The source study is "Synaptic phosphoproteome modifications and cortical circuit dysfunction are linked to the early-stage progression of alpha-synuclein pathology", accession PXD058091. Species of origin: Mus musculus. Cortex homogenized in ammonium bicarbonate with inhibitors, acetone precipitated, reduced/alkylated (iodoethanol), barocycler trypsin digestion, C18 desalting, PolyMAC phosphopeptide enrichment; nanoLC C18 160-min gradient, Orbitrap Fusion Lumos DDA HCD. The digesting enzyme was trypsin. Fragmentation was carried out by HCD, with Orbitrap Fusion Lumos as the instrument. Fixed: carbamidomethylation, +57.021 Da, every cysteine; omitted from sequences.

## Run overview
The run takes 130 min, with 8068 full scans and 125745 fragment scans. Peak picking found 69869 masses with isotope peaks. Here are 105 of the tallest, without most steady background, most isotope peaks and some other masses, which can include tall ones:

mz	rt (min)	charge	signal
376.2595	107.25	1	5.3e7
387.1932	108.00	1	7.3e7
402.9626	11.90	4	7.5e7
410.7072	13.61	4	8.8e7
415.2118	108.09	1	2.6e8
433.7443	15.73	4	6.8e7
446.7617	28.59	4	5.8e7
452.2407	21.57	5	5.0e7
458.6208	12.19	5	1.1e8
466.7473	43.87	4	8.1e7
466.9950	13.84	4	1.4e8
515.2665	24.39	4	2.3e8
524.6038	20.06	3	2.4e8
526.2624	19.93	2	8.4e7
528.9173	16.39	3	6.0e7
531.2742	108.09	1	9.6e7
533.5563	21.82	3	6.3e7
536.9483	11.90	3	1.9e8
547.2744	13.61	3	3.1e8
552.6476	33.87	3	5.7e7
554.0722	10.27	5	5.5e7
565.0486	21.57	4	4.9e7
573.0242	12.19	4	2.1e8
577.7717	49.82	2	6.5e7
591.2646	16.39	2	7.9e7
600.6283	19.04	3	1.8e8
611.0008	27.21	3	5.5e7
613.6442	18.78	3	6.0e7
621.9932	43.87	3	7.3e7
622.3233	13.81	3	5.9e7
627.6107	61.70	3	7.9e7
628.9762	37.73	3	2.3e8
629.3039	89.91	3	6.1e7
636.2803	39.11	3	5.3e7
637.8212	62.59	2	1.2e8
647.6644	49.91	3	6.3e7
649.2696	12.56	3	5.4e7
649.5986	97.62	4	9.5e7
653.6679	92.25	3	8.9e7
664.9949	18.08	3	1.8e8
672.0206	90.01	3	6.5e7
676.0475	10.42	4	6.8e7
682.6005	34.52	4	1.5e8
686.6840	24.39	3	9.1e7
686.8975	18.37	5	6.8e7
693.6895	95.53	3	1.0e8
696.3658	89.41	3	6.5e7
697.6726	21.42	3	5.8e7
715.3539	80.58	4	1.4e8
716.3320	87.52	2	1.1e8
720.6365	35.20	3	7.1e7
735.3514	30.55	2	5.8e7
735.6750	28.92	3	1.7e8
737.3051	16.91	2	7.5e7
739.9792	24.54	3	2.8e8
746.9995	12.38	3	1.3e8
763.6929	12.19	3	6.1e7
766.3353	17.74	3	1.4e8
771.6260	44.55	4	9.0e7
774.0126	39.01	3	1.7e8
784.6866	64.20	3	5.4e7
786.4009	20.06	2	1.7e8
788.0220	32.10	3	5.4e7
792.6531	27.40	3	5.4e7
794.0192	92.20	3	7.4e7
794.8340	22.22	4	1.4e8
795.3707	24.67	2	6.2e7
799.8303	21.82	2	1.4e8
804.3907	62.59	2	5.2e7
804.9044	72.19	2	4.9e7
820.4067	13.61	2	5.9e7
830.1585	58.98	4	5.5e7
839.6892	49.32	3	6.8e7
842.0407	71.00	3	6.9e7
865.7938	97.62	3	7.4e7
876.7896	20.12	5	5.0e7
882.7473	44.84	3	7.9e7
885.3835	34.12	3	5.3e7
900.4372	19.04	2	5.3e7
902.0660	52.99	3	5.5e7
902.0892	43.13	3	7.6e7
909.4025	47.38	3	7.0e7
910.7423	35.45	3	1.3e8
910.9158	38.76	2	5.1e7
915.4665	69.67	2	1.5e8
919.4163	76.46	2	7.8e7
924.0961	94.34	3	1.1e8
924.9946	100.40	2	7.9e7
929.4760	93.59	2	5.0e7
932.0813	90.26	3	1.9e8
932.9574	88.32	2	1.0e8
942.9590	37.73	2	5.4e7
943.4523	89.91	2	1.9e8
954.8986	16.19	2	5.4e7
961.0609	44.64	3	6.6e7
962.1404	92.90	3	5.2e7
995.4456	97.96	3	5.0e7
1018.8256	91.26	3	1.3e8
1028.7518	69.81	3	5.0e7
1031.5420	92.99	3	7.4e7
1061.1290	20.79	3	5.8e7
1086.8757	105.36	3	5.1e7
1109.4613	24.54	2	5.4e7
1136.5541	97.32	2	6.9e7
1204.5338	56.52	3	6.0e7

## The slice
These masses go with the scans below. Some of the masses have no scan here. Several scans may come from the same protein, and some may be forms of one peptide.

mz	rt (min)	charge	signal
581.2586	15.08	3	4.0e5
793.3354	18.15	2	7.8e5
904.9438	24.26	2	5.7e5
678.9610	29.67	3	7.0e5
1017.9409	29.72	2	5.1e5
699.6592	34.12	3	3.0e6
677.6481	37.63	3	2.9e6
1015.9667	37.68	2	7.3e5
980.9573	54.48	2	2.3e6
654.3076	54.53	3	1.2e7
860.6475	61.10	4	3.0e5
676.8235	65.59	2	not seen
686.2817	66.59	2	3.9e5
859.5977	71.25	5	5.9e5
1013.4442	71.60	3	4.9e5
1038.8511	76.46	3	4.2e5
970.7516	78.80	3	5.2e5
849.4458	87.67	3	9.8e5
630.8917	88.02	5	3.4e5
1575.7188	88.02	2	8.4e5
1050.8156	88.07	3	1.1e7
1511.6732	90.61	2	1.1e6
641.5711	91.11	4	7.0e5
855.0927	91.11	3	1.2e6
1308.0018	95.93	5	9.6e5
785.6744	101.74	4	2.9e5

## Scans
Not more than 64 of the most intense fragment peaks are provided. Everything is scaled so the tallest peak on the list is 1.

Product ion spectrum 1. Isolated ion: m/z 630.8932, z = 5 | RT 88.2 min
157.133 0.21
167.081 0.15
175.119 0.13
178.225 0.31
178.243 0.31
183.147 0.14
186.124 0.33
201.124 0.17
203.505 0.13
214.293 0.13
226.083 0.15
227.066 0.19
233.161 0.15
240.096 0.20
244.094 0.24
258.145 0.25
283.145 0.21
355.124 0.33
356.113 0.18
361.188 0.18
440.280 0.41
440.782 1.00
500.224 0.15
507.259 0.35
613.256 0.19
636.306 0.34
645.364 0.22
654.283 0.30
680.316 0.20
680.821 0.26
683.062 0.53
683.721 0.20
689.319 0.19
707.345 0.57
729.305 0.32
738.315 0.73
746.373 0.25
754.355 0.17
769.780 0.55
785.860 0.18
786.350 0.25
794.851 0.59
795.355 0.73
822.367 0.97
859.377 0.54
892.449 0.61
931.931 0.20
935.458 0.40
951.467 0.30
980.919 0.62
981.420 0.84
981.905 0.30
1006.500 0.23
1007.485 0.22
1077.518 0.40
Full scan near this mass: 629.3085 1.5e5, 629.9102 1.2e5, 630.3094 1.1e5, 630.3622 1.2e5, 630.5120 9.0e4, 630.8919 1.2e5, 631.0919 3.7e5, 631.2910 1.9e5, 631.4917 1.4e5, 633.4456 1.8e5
Candidate: KKSEPSS[Phospho]PDHGSSAIEQDLAALDAEMTQK - 0.50 / KKS[Phospho]EPSSPDHGSSAIEQDLAALDAEMTQK - 0.15 / KKSEPS[Phospho]SPDHGSSAIEQDLAALDAEMTQK - 0.15 / KKSEPSSPDHGS[Phospho]SAIEQDLAALDAEMTQK - 0.10
Same sequence; the site is what is uncertain.
What each peak is under the best match:
507.259 y4
636.306 y5
707.345 y6
822.367 y7
935.458 y8
1006.500 y9
1077.518 y10
738.315 b14++
794.851 b15++
859.377 b16++
980.919 b18++
654.283 b18+++
258.145 y2-NH3
689.319 y6-H2O
729.305 b14-H2O++
785.860 b15-H2O++
786.350 b15-NH3++
931.931 b18-H3PO4++
244.094 int. QD
795.355 b15++ isotope
981.420 b18++ isotope

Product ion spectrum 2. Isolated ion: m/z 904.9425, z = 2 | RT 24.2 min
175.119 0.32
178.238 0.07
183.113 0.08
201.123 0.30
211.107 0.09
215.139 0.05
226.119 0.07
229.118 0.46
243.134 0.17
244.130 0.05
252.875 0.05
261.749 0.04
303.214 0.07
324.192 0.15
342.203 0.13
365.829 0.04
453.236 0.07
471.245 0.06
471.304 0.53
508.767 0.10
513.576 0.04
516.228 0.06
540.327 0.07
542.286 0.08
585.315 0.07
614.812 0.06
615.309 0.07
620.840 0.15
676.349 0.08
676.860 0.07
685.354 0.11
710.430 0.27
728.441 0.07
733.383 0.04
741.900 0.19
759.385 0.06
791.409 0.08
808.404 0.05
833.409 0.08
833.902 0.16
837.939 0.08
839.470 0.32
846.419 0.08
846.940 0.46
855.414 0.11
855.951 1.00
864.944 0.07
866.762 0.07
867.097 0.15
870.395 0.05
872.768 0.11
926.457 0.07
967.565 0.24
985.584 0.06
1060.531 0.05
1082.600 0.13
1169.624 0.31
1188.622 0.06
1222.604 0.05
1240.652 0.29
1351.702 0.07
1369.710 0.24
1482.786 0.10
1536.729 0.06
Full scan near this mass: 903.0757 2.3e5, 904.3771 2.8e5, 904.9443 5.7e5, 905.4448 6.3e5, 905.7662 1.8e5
Candidate: EVIEASDKEGLS[Phospho]PAKR - 0.99
What each peak is:
175.119 y1
303.214 y2
471.304 y4
808.404 y7
229.118 b2
342.203 b3
471.245 b4
542.286 b5
540.327 y5-H3PO4
710.430 y7-H3PO4
839.470 y8-H3PO4
967.565 y9-H3PO4
1082.600 y10-H3PO4
1169.624 y11-H3PO4
585.315 y11-H3PO4++
1240.652 y12-H3PO4
620.840 y12-H3PO4++
1369.710 y13-H3PO4
685.354 y13-H3PO4++
1482.786 y14-H3PO4
741.900 y14-H3PO4++
211.107 b2-H2O
324.192 b3-H2O
453.236 b4-H2O
855.414 b8-NH3
201.123 a2
855.951 parent-H3PO4++
215.139 int. IE-CO
243.134 int. IE
244.130 int. DK

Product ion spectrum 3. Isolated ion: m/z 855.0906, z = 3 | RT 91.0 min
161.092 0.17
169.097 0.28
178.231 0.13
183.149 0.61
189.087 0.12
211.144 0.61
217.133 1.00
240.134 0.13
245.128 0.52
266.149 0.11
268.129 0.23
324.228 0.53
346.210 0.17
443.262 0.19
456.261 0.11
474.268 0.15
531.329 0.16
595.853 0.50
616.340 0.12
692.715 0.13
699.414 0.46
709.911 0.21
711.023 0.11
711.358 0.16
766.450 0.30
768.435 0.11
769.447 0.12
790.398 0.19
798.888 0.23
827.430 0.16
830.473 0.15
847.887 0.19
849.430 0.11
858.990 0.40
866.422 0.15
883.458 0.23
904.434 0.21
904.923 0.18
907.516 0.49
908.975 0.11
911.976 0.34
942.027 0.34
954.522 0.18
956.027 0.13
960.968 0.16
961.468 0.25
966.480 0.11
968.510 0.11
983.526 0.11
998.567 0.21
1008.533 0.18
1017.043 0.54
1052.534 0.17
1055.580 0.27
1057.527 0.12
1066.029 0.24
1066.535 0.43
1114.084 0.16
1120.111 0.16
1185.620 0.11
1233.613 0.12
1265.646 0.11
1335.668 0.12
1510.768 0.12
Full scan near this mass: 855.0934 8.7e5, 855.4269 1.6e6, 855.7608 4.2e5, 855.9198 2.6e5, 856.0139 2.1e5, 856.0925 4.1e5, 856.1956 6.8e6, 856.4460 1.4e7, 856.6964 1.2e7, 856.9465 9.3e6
Candidate: TSPFPILLSFENHVDS[Phospho]PKQQAK - 0.99
What each peak is:
346.210 y3
474.268 y4
699.414 y6
866.422 y7
847.887 y14++
904.434 y15++
960.968 y16++
1066.029 y18++
189.087 b2
849.430 b15++
456.261 y4-H2O
768.435 y7-H3PO4
883.458 y8-H3PO4
1233.613 y11-H3PO4
798.888 y14-H3PO4++
911.976 y16-H3PO4++
968.510 y17-H3PO4++
1017.043 y18-H3PO4++
1057.527 y18-NH3++
268.129 b3-H2O
161.092 a2
324.228 int. PIL
961.468 y16++ isotope
1066.535 y18++ isotope

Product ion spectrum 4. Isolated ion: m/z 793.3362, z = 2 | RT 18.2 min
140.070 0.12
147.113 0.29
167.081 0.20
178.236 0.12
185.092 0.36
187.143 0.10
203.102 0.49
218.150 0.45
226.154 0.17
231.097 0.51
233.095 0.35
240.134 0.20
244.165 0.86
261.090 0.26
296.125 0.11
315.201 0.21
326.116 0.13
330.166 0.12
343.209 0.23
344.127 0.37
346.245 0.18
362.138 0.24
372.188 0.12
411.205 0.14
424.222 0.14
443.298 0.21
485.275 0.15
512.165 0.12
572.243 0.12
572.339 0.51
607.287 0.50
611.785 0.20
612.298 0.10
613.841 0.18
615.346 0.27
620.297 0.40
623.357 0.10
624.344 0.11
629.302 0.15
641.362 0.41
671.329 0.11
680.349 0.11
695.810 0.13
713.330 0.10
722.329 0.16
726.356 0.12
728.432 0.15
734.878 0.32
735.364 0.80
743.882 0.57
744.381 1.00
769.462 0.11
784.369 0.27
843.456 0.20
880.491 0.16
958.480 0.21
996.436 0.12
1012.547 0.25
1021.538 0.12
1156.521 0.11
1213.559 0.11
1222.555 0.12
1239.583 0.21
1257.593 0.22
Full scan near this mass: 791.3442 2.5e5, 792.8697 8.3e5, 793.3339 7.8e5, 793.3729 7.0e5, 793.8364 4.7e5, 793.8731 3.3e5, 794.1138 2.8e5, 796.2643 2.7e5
Candidate: TET[Phospho]SEDDLGDKAPK - 0.50 / TETS[Phospho]EDDLGDKAPK - 0.50
Same sequence; the site is what is uncertain.
What each peak is under the best match:
147.113 y1
244.165 y2
315.201 y3
443.298 y4
615.346 y6
728.432 y7
843.456 y8
958.480 y9
231.097 b2
226.154 y2-H2O
1257.593 y12-H3PO4
629.302 y12-H3PO4++
203.102 a2
372.188 int. GDKA

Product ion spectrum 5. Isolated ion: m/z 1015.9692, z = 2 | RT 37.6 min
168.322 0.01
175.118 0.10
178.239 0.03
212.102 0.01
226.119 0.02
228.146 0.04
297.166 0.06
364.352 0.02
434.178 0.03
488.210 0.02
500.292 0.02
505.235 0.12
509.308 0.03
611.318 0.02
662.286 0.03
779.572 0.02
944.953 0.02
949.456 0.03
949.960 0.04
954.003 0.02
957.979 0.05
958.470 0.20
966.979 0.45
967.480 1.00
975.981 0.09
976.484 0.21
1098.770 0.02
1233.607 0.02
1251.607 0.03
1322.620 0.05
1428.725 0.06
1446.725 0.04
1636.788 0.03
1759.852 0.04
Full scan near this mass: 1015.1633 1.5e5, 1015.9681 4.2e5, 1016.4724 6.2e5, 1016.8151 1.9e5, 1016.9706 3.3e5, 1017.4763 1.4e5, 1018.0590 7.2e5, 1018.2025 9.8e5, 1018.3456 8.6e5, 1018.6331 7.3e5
Candidate: RAS[Phospho]GKEALQNIYDQSDR - 0.90
What each peak is:
175.118 y1
505.235 y4
1251.607 y10
1322.620 y11
1636.788 y14
228.146 b2
488.210 y4-NH3
297.166 b3-H3PO4
611.318 b6-H3PO4
1428.725 b13-H3PO4
966.979 parent-H3PO4++
967.480 parent-H3PO4++ isotope

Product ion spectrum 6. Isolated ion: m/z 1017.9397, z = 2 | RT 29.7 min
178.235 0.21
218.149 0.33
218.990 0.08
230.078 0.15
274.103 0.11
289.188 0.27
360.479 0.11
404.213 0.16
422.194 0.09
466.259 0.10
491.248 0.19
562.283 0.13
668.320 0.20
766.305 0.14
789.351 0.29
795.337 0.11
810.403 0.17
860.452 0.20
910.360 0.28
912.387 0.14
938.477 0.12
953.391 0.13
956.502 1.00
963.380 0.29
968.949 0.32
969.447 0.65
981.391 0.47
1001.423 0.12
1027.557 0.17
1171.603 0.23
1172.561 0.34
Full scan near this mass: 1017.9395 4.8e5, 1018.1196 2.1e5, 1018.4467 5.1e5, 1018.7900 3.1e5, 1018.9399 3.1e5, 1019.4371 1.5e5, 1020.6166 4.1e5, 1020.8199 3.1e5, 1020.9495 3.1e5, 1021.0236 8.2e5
Candidate: IS[Phospho]EDSN[Deamidated]HGSAPPSLASDAAK - 0.90
What each peak is:
218.149 y2
289.188 y3
404.213 y4
491.248 y5
562.283 y6
956.502 y10
1027.557 y11
1171.603 y13
938.477 y10-H2O
766.305 b7-H3PO4
910.360 b9-H3PO4
981.391 b10-H3PO4
968.949 parent-H3PO4++
274.103 int. ASD
969.447 parent-H3PO4++ isotope

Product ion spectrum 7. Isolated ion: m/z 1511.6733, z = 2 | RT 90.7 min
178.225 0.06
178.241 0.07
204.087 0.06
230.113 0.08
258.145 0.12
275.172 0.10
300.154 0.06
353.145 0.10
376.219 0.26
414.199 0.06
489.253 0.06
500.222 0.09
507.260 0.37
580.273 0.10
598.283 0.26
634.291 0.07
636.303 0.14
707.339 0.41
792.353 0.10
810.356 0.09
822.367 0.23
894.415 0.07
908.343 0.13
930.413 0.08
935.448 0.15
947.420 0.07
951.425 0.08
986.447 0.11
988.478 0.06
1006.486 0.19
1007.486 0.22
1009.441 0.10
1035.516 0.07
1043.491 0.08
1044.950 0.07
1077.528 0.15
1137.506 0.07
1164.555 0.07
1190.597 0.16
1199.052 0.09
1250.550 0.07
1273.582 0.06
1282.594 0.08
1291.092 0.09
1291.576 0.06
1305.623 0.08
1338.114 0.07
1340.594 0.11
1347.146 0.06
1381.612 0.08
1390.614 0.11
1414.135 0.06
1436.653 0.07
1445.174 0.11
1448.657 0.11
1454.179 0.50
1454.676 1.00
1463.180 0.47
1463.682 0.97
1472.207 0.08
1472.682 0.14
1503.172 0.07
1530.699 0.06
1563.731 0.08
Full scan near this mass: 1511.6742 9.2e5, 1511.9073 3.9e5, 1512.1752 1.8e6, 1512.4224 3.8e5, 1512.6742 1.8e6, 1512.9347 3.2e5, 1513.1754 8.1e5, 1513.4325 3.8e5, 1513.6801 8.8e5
Candidate: KSEPSS[Phospho]PDHGSSAIEQDLAALDAEMTQK - 0.45 / KS[Phospho]EPSSPDHGSSAIEQDLAALDAEMTQK - 0.30 / KSEPS[Phospho]SPDHGSSAIEQDLAALDAEMTQK - 0.20
Same sequence; the site is what is uncertain.
What each peak is under the best match:
275.172 y2
376.219 y3
507.260 y4
636.303 y5
707.339 y6
822.367 y7
935.448 y8
1006.486 y9
1077.528 y10
1190.597 y11
1305.623 y12
908.343 b8
258.145 y2-NH3
489.253 y4-H2O
988.478 y9-H2O
598.283 b6-H3PO4
810.356 b8-H3PO4
947.420 b9-H3PO4
1503.172 parent-NH3++
300.154 int. DLA
1007.486 y9 isotope

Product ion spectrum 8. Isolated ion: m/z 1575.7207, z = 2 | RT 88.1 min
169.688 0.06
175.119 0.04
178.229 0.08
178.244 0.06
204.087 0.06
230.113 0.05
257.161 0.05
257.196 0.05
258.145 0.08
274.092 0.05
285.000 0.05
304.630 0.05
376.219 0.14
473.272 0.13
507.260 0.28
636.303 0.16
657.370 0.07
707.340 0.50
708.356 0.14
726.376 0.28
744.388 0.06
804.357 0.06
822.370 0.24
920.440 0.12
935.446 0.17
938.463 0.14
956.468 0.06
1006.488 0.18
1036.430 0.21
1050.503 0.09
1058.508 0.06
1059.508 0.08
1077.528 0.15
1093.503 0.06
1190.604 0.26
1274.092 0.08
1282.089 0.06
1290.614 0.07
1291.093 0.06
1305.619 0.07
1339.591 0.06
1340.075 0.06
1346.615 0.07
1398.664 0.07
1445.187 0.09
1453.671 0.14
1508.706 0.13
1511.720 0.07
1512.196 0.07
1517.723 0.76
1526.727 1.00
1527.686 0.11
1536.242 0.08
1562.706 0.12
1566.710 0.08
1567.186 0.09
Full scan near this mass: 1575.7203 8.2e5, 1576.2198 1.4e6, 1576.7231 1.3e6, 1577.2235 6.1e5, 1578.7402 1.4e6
Candidate: KKSEPSSPDHGSS[Phospho]AIEQDLAALDAEMTQK - 0.40 / KKSEPSSPDHGS[Phospho]SAIEQDLAALDAEMTQK - 0.35 / KKSEPSS[Phospho]PDHGSSAIEQDLAALDAEMTQK - 0.15
Same sequence; the site is what is uncertain.
What each peak is under the best match:
376.219 y3
507.260 y4
636.303 y5
707.340 y6
822.370 y7
935.446 y8
1006.488 y9
1077.528 y10
1190.604 y11
1305.619 y12
1339.591 y25++
257.196 b2
473.272 b4
744.388 b7
956.468 b9
257.161 y2-H2O
258.145 y2-NH3
804.357 y7-H2O
1059.508 y10-H2O
1290.614 y25-H3PO4++
726.376 b7-H2O
938.463 b9-H2O
1453.671 b28-H3PO4++
1526.727 parent-H3PO4++
1566.710 parent-H2O++
1567.186 parent-NH3++
230.113 int. TQ

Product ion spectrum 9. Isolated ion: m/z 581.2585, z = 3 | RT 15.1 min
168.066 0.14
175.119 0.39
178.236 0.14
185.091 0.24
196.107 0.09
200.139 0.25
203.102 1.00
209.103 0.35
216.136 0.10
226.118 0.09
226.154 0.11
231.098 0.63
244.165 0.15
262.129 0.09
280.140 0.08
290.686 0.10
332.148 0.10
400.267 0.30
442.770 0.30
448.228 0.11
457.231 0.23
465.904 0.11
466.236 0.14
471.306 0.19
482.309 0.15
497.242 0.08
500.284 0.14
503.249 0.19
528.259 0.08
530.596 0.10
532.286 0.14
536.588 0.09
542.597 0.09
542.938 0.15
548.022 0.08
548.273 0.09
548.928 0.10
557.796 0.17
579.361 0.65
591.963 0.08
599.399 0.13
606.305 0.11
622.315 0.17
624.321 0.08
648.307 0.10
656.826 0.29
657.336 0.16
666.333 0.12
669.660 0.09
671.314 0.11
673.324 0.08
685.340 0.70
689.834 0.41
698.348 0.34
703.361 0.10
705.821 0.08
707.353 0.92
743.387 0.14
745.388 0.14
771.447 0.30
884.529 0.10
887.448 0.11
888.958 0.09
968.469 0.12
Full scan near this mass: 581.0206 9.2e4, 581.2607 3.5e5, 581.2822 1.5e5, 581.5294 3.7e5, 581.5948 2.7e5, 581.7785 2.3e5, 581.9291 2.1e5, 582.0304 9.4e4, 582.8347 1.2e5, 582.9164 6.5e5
Candidate: TETS[Phospho]EDDLGDKAPKR - 0.99
What each peak is:
175.119 y1
400.267 y3
471.306 y4
599.399 y5
771.447 y7
884.529 y8
442.770 y8++
500.284 y9++
557.796 y10++
622.315 y11++
705.821 y12++
231.098 b2
332.148 b3
656.826 y12-H3PO4++
707.353 y13-H3PO4++
203.102 a2
200.139 int. KA
226.154 int. PK

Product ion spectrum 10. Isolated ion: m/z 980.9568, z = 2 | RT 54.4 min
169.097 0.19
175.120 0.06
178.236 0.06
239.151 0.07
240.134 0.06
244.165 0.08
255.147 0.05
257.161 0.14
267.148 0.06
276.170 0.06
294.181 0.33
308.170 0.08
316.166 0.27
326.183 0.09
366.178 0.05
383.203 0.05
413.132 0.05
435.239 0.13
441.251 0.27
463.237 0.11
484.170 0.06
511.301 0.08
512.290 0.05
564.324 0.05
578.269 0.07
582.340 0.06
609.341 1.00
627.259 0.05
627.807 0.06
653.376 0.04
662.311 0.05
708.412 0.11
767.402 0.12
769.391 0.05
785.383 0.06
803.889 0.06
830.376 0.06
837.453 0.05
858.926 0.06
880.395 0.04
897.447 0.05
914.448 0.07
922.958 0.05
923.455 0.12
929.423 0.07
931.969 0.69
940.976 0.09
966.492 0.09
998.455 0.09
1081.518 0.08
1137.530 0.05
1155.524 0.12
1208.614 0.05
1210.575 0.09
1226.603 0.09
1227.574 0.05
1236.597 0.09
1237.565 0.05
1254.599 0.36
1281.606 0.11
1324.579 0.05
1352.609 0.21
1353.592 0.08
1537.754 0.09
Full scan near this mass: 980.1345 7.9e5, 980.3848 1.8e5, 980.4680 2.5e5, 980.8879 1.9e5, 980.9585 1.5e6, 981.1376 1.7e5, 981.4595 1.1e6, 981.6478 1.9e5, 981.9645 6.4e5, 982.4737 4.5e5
Candidate: KQS[Phospho]GKAAEDEEVPAFFK - 0.99
What each peak is:
294.181 y2
441.251 y3
512.290 y4
609.341 y5
708.412 y6
837.453 y7
966.492 y8
1081.518 y9
1210.575 y10
1281.606 y11
1537.754 y14
769.391 y14++
257.161 b2
880.395 b8
627.259 b11++
276.170 y2-H2O
803.889 y15-H3PO4++
239.151 b2-H2O
240.134 b2-NH3
326.183 b3-H3PO4
383.203 b4-H3PO4
511.301 b5-H3PO4
582.340 b6-H3PO4
662.311 b6-H2O
653.376 b7-H3PO4
897.447 b9-H3PO4
1155.524 b11-H3PO4
578.269 b11-H3PO4++
1254.599 b12-H3PO4
627.807 b12-H3PO4++
785.383 b15-H3PO4++
858.926 b16-H3PO4++
931.969 parent-H3PO4++
169.097 int. PA
316.166 int. PAF
463.237 int. PAFF

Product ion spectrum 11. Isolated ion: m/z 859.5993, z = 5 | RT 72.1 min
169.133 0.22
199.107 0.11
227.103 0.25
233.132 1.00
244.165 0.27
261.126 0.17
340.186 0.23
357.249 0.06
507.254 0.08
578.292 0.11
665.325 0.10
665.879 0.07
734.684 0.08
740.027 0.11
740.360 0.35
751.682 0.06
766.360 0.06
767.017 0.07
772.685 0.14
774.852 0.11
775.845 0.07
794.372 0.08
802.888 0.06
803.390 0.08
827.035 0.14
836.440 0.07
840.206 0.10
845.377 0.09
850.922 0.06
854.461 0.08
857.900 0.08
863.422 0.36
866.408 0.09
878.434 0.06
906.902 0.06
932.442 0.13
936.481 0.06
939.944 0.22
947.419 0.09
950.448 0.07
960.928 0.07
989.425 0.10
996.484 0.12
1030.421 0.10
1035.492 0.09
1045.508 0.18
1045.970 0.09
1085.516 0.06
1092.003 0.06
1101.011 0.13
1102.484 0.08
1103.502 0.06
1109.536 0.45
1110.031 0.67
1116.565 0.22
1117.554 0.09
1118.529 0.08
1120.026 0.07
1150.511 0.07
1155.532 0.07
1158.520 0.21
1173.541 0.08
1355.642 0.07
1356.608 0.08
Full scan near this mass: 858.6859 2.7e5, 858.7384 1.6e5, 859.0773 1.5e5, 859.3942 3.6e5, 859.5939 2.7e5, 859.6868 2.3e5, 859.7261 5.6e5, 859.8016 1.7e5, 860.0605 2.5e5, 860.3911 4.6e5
Candidate: not identified

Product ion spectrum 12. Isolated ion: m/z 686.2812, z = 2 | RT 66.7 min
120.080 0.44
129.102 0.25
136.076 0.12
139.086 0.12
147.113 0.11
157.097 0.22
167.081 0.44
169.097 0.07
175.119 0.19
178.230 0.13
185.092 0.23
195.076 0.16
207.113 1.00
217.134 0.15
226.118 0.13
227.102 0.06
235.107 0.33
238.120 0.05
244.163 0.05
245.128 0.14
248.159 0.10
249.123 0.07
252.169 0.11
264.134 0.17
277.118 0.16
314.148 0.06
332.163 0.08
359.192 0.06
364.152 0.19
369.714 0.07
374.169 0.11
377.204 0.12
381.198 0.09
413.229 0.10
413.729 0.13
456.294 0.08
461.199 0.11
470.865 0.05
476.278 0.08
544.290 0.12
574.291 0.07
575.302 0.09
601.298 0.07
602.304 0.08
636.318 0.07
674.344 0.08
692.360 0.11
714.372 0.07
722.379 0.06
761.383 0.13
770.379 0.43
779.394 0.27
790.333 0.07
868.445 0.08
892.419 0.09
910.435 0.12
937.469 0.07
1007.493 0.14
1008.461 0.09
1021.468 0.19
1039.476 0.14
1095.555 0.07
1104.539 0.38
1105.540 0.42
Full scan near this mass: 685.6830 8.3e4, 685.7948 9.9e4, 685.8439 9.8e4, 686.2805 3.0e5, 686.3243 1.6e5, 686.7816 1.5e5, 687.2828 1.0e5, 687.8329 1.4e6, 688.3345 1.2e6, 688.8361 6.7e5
Candidate: SFEMSS[Phospho]FVETK - 0.90 / SFEMS[Phospho]SFVETK - 0.05
Same sequence; the site is what is uncertain.
What each peak is under the best match:
147.113 y1
248.159 y2
377.204 y3
476.278 y4
790.333 y6
235.107 b2
364.152 b3
129.102 y1-H2O
359.192 y3-H2O
692.360 y6-H3PO4
779.394 y7-H3PO4
910.435 y8-H3PO4
1039.476 y9-H3PO4
207.113 a2
120.080 immonium F

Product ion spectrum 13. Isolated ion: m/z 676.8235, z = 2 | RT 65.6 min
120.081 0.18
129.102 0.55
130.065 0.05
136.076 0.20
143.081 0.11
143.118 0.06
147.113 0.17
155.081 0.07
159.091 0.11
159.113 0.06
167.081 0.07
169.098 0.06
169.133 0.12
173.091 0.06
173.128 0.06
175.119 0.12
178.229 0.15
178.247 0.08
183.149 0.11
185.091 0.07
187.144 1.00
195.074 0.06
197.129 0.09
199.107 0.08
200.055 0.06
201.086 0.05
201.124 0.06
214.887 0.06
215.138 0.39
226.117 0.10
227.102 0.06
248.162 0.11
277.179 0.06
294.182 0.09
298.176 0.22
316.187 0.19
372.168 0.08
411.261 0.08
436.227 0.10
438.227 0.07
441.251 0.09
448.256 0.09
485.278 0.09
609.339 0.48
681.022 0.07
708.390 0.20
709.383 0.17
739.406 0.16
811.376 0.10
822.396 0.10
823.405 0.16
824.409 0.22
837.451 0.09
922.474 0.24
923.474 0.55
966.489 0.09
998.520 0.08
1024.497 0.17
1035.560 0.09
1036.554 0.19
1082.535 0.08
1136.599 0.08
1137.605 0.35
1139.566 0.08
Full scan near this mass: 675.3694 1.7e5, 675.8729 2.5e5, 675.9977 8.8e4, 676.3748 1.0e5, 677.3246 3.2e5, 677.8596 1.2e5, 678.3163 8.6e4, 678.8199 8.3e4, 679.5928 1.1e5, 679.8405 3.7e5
Relative to scan 10, the neutral mass is about 608.27 Da lighter. Recurring here: scan 10's y2, y3, y5, y7 and y8.
Candidate: AAEDEEVPAFFK - 0.90
What each peak is:
147.113 y1
294.182 y2
441.251 y3
609.339 y5
837.451 y7
966.489 y8
143.081 b2
129.102 y1-H2O
120.081 immonium F

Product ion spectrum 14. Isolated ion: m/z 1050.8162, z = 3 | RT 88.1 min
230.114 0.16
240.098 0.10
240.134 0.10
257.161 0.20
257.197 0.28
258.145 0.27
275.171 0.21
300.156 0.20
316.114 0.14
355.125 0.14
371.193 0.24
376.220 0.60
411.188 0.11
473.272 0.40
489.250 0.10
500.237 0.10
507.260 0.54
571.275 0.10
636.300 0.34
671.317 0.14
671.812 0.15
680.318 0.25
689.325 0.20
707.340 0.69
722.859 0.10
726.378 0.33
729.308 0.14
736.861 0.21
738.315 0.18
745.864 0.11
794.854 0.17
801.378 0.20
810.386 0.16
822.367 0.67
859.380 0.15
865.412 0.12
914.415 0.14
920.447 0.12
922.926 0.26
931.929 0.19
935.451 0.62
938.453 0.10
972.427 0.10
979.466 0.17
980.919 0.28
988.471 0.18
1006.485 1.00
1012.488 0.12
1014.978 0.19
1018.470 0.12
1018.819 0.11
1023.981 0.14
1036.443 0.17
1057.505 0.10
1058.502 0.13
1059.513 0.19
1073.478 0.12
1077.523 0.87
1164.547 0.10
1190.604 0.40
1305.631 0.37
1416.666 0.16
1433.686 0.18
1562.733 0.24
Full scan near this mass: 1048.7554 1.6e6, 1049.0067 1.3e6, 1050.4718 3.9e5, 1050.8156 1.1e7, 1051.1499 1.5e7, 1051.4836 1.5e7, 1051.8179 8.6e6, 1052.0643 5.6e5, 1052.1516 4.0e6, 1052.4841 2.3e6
Candidate: KKSEPSS[Phospho]PDHGSSAIEQDLAALDAEMTQK - 0.75 / KKSEPS[Phospho]SPDHGSSAIEQDLAALDAEMTQK - 0.20
Same sequence; the site is what is uncertain.
What each peak is under the best match:
275.171 y2
376.220 y3
507.260 y4
636.300 y5
707.340 y6
822.367 y7
935.451 y8
1006.485 y9
1077.523 y10
1190.604 y11
1305.631 y12
1433.686 y13
1562.733 y14
257.197 b2
473.272 b4
1036.443 b9
738.315 b14++
794.854 b15++
859.380 b16++
980.919 b18++
257.161 y2-H2O
258.145 y2-NH3
489.250 y4-H2O
689.325 y6-H2O
988.471 y9-H2O
1059.513 y10-H2O
1416.666 y13-NH3
865.412 y16-NH3++
726.378 b7-H3PO4
938.453 b9-H3PO4
729.308 b14-H2O++
745.864 b15-H3PO4++
810.386 b16-H3PO4++
931.929 b18-H3PO4++
1023.981 b20-H3PO4++
230.114 int. TQ
300.156 int. DLA
316.114 int. DAE
371.193 int. IEQ

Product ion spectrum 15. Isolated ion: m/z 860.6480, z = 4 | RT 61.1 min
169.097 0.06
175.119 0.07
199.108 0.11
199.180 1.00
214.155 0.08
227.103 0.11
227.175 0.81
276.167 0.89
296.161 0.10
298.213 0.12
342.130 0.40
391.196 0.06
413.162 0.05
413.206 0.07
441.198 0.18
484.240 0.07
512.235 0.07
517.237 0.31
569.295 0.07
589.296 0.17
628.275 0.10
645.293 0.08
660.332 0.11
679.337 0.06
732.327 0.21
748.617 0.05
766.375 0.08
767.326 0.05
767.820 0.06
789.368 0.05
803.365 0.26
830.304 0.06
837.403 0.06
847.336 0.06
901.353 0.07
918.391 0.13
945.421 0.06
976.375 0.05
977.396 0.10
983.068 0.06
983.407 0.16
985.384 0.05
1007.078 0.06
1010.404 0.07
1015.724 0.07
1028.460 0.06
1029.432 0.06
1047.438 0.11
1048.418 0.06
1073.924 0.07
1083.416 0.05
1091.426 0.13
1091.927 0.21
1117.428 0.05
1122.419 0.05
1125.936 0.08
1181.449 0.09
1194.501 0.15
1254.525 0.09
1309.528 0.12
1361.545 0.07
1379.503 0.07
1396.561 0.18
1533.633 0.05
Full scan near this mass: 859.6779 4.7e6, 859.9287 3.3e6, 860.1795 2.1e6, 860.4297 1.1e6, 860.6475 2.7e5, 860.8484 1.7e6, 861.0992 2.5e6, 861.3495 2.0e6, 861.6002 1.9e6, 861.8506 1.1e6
Candidate: QLAALTLEDEEEVKKEADPGETSS[Phospho]EAPSETR - 0.25 / QLAALTLEDEEEVKKEADPGETS[Phospho]SEAPSETR - 0.15 / QLAALT[Phospho]LEDEEEVKKEADPGETSSEAPSETR - 0.15
Same sequence; the site is what is uncertain.
What each peak is under the best match:
175.119 y1
276.167 y2
589.296 y5
660.332 y6
789.368 y7
945.421 y9-H3PO4
296.161 b3-NH3
214.155 a2

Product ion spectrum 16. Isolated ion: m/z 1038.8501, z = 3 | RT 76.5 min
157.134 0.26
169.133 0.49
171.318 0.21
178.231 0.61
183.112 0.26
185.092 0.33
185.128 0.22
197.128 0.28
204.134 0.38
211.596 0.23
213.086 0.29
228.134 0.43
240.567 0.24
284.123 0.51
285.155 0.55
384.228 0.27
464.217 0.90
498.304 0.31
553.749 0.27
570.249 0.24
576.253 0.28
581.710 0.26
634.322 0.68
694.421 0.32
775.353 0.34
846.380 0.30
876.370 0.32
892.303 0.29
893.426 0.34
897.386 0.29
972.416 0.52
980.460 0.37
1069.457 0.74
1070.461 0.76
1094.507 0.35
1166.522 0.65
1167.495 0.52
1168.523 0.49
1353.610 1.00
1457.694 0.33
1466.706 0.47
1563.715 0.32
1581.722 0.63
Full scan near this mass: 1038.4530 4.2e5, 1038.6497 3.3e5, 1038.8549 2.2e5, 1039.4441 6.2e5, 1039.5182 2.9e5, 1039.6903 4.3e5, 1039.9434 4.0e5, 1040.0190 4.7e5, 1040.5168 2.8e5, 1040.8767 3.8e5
Candidate: RDYASEAIKGAVVGIDLGTTNSCVAVMEGK at M+3 - 0.90
What each peak is:
204.134 y2
464.217 y4
634.322 y6
893.426 y8
980.460 y9
1094.507 y10
1353.610 y13
1466.706 y14
1581.722 y15
1563.715 y15-H2O
576.253 b5-NH3
228.134 int. GAV

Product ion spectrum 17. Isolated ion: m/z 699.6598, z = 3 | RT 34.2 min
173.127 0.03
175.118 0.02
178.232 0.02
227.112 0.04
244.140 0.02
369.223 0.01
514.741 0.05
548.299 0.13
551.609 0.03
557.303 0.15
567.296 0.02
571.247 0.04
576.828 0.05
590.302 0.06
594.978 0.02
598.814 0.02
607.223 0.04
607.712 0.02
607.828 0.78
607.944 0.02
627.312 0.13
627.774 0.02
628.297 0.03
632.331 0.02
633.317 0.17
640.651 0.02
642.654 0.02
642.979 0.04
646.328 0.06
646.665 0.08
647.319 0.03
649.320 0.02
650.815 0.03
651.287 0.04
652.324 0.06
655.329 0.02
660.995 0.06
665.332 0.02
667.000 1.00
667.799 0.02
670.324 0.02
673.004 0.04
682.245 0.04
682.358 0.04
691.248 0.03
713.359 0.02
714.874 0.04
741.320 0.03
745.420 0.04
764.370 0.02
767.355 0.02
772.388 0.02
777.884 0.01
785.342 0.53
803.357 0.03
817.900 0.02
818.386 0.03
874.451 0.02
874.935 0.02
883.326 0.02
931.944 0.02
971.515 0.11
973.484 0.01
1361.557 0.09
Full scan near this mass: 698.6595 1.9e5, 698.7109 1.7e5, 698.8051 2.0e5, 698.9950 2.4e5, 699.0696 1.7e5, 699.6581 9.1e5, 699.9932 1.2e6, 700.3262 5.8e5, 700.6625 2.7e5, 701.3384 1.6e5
Candidate: T[Phospho]ESRDVDSRPEIQRLDT - 0.60 / TES[Phospho]RDVDSRPEIQRLDT - 0.40
Same sequence; the site is what is uncertain.
What each peak is under the best match:
632.331 y5
745.420 y6
874.451 y7
971.515 y8
607.828 y10++
665.332 y11++
714.874 y12++
772.388 y13++
567.296 y14+++
883.326 b7
931.944 b15++
598.814 y10-H2O++
571.247 b5-H3PO4
670.324 b6-H3PO4
785.342 b7-H3PO4
514.741 b9-H3PO4++
667.000 parent-H3PO4+++
244.140 int. SR

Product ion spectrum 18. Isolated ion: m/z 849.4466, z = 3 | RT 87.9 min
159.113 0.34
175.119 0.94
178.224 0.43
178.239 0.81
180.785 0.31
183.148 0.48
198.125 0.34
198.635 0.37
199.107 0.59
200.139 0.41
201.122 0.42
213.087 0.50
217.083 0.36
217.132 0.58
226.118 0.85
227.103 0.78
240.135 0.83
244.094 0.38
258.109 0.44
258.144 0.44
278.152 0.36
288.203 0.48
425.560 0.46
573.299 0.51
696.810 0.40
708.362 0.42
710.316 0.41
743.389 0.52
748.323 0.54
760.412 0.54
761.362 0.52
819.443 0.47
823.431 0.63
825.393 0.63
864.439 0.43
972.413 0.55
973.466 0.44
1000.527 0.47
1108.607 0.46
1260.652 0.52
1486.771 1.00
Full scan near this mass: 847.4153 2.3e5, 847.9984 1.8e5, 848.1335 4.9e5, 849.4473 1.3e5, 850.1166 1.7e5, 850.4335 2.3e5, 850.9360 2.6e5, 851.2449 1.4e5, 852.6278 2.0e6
Candidate: none found

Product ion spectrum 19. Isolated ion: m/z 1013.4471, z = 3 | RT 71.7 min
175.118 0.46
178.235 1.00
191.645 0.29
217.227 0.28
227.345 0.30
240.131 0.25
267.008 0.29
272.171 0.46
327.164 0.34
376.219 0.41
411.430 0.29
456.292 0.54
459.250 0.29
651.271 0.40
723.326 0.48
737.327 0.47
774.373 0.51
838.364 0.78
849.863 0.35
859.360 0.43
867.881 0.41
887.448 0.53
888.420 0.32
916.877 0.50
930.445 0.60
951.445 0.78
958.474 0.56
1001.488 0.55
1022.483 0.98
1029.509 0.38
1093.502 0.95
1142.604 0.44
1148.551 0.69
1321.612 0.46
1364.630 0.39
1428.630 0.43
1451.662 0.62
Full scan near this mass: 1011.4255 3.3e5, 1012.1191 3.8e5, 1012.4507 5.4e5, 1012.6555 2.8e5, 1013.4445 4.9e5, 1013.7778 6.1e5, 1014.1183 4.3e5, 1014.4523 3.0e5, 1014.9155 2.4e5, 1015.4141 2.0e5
Candidate: KSEPSS[Phospho]PDHGSSAIEQDLAALDAEM[Oxidation]TQK - 0.40 / KS[Phospho]EPSSPDHGSSAIEQDLAALDAEM[Oxidation]TQK - 0.20 / KSEPSSPDHGSS[Phospho]AIEQDLAALDAEM[Oxidation]TQK - 0.10 / KSEPS[Phospho]SPDHGSSAIEQDLAALDAEM[Oxidation]TQK - 0.10
Same sequence; the site is what is uncertain.
What each peak is under the best match:
376.219 y3
723.326 y6
838.364 y7
951.445 y8
1022.483 y9
1093.502 y10
1321.612 y12
859.360 b16++
916.877 b17++
887.448 y8-CH4SO
1142.604 y11-CH4SO
327.164 b3-H2O
867.881 b17-H3PO4++
Likely also present: TDSTHSSNESEYTFSSEFAETEDIAPR [z=3] - y1 175.118, y2 272.171, y4 456.292, y9 1001.488, y10 1148.551, y12 1364.630, y13 1451.662

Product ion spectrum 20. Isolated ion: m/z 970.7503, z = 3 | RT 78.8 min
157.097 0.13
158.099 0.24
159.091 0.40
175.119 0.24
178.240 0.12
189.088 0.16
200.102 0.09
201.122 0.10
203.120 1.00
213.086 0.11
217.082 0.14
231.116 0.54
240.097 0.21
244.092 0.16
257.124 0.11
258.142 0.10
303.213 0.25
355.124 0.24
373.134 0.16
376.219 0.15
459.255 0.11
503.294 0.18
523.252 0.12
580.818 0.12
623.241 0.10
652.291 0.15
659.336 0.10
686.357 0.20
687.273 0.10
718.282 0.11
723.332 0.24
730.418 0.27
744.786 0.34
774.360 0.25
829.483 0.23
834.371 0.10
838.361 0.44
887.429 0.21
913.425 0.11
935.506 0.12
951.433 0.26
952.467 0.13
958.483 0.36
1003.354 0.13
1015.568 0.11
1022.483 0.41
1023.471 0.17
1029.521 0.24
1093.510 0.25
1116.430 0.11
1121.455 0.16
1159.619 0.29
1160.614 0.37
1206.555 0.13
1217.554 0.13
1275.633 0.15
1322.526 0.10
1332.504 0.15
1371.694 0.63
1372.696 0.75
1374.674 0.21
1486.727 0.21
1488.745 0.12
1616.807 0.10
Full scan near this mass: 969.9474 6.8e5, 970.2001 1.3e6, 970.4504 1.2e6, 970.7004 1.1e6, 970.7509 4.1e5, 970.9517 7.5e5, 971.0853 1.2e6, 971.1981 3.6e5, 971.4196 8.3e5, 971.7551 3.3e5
Candidate: SEPSS[Phospho]PDHGSSAIEQDLAALDAEM[Oxidation]TQK - 0.55 / SEPSSPDHGS[Phospho]SAIEQDLAALDAEM[Oxidation]TQK - 0.15 / SEPSSPDHGSS[Phospho]AIEQDLAALDAEM[Oxidation]TQK - 0.15 / SEPS[Phospho]SPDHGSSAIEQDLAALDAEM[Oxidation]TQK - 0.05
Same sequence; the site is what is uncertain.
What each peak is under the best match:
376.219 y3
523.252 y4
652.291 y5
723.332 y6
838.361 y7
951.433 y8
1022.483 y9
1093.510 y10
217.082 b2
1332.504 b13
258.142 y2-NH3
459.255 y4-CH4SO
659.336 y6-CH4SO
774.360 y7-CH4SO
958.483 y9-CH4SO
1029.521 y10-CH4SO
1206.555 y23-H3PO4++
1121.455 b12-H3PO4
189.088 a2
355.124 int. EQD-H2O
373.134 int. EQD
Likely also present: MVVGGAQAGDSGTYHCTAAEWIQDPDGSWVQVAEKR [z=4] - y1 175.119, b2 231.116, y2 303.213, y4 503.294, y6 730.418, y7 829.483, y8 1015.568, y10 1159.619, y12 1371.694, y13 1486.727

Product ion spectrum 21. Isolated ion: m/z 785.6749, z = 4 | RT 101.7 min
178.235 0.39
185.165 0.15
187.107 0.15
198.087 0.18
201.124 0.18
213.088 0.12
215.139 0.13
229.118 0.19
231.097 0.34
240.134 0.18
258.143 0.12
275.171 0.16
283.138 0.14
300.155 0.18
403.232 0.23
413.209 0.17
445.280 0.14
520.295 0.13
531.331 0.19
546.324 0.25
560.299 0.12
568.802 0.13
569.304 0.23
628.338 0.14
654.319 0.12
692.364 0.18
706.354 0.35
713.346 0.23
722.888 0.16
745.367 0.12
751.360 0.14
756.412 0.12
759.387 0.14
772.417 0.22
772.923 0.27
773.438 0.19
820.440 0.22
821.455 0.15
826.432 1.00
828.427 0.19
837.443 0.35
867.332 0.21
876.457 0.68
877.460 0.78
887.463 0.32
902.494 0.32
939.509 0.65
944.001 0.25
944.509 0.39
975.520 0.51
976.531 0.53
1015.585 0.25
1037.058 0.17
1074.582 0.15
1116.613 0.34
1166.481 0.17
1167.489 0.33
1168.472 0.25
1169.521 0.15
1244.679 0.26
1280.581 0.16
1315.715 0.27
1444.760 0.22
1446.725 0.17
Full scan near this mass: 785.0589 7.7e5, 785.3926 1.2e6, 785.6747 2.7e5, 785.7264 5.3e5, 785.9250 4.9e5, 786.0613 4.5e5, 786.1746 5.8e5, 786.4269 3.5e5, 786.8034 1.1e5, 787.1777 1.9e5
Candidate: APAKTEDLIQSVLTEVEAQTIEELKQQK - 0.99
What each peak is:
275.171 y2
403.232 y3
531.331 y4
773.438 y6
902.494 y7
1015.585 y8
1116.613 y9
1244.679 y10
1315.715 y11
1444.760 y12
722.888 y12++
772.417 y13++
887.463 y15++
944.001 y16++
1037.058 y18++
240.134 b3
713.346 b7
826.432 b8
939.509 b9
258.143 y2-NH3
756.412 y6-NH3
828.427 y14-NH3++
568.802 b11-H2O++
187.107 int. SV
201.124 int. DL-CO
213.088 int. TE-H2O
215.139 int. LT
229.118 int. DL
231.097 int. TE
300.155 int. VEA
772.923 y13++ isotope
944.509 y16++ isotope

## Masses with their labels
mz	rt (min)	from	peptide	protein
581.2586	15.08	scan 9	TETS[Phospho]EDDLGDKAPKR	Reep2
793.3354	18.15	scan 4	TET[Phospho]SEDDLGDKAPK (site uncertain)	Reep2
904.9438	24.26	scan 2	EVIEASDKEGLS[Phospho]PAKR	Prp4k
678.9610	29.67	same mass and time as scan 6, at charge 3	IS[Phospho]EDSN[Deamidated]HGSAPPSLASDAAK	Plcb1
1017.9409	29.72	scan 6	IS[Phospho]EDSN[Deamidated]HGSAPPSLASDAAK	Plcb1
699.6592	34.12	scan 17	T[Phospho]ESRDVDSRPEIQRLDT (site uncertain)	Cmtm4
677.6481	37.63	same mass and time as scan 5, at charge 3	RAS[Phospho]GKEALQNIYDQSDR	Dpysl2
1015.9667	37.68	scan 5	RAS[Phospho]GKEALQNIYDQSDR	Dpysl2
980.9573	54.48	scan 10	KQS[Phospho]GKAAEDEEVPAFFK	Dpysl2
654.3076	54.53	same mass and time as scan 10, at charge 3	KQS[Phospho]GKAAEDEEVPAFFK	Dpysl2
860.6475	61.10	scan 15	QLAALTLEDEEEVKKEADPGETSS[Phospho]EAPSETR (only a guess)	Plcb1, if the peptide is right
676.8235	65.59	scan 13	AAEDEEVPAFFK	Dpysl2
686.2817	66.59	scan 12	SFEMSS[Phospho]FVETK (site uncertain)	Plcb1
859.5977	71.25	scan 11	unknown	-
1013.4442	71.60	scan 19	KSEPSS[Phospho]PDHGSSAIEQDLAALDAEM[Oxidation]TQK (only a guess)	Plcb1, if the peptide is right
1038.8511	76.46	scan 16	RDYASEAIKGAVVGIDLGTTNSCVAVMEGK at M+3	Hspa9
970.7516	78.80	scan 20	SEPSS[Phospho]PDHGSSAIEQDLAALDAEM[Oxidation]TQK (site uncertain)	Plcb1
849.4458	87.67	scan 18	unknown	-
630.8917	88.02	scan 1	KKSEPSS[Phospho]PDHGSSAIEQDLAALDAEMTQK (site uncertain)	Plcb1
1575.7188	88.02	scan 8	KKSEPSSPDHGSS[Phospho]AIEQDLAALDAEMTQK (site uncertain)	Plcb1
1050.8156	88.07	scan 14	KKSEPSS[Phospho]PDHGSSAIEQDLAALDAEMTQK (site uncertain)	Plcb1
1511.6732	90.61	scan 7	KSEPSS[Phospho]PDHGSSAIEQDLAALDAEMTQK (site uncertain)	Plcb1
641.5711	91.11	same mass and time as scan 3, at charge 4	TSPFPILLSFENHVDS[Phospho]PKQQAK	Plcb1
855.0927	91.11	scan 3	TSPFPILLSFENHVDS[Phospho]PKQQAK	Plcb1
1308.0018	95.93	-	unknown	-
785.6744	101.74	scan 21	APAKTEDLIQSVLTEVEAQTIEELKQQK	Plcb1

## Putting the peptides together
- Scans 1, 3, 6, 7, 8, 12, 14, 20 and 21: 7 peptides of 1-phosphatidylinositol 4,5-bisphosphate phosphodiesterase beta-1 (Plcb1, Q9Z1B3). These scans cover residues 402-423, 564-574, 890-917, 976-1004 and 1173-1192 of its 1216 residues. Scans 15 and 19 may belong here too.
- Scans 4 and 9: 2 peptides of Receptor expression-enhancing protein 2 (Reep2, Q8VCD6). These scans cover residues 207-221 of its 254 residues.
- Scans 5, 10 and 13: 3 peptides of Dihydropyrimidinase-related protein 2 (Dpysl2, A0AAQ4VMY7). These scans cover residues 5-21 and 101-117 of its 673 residues.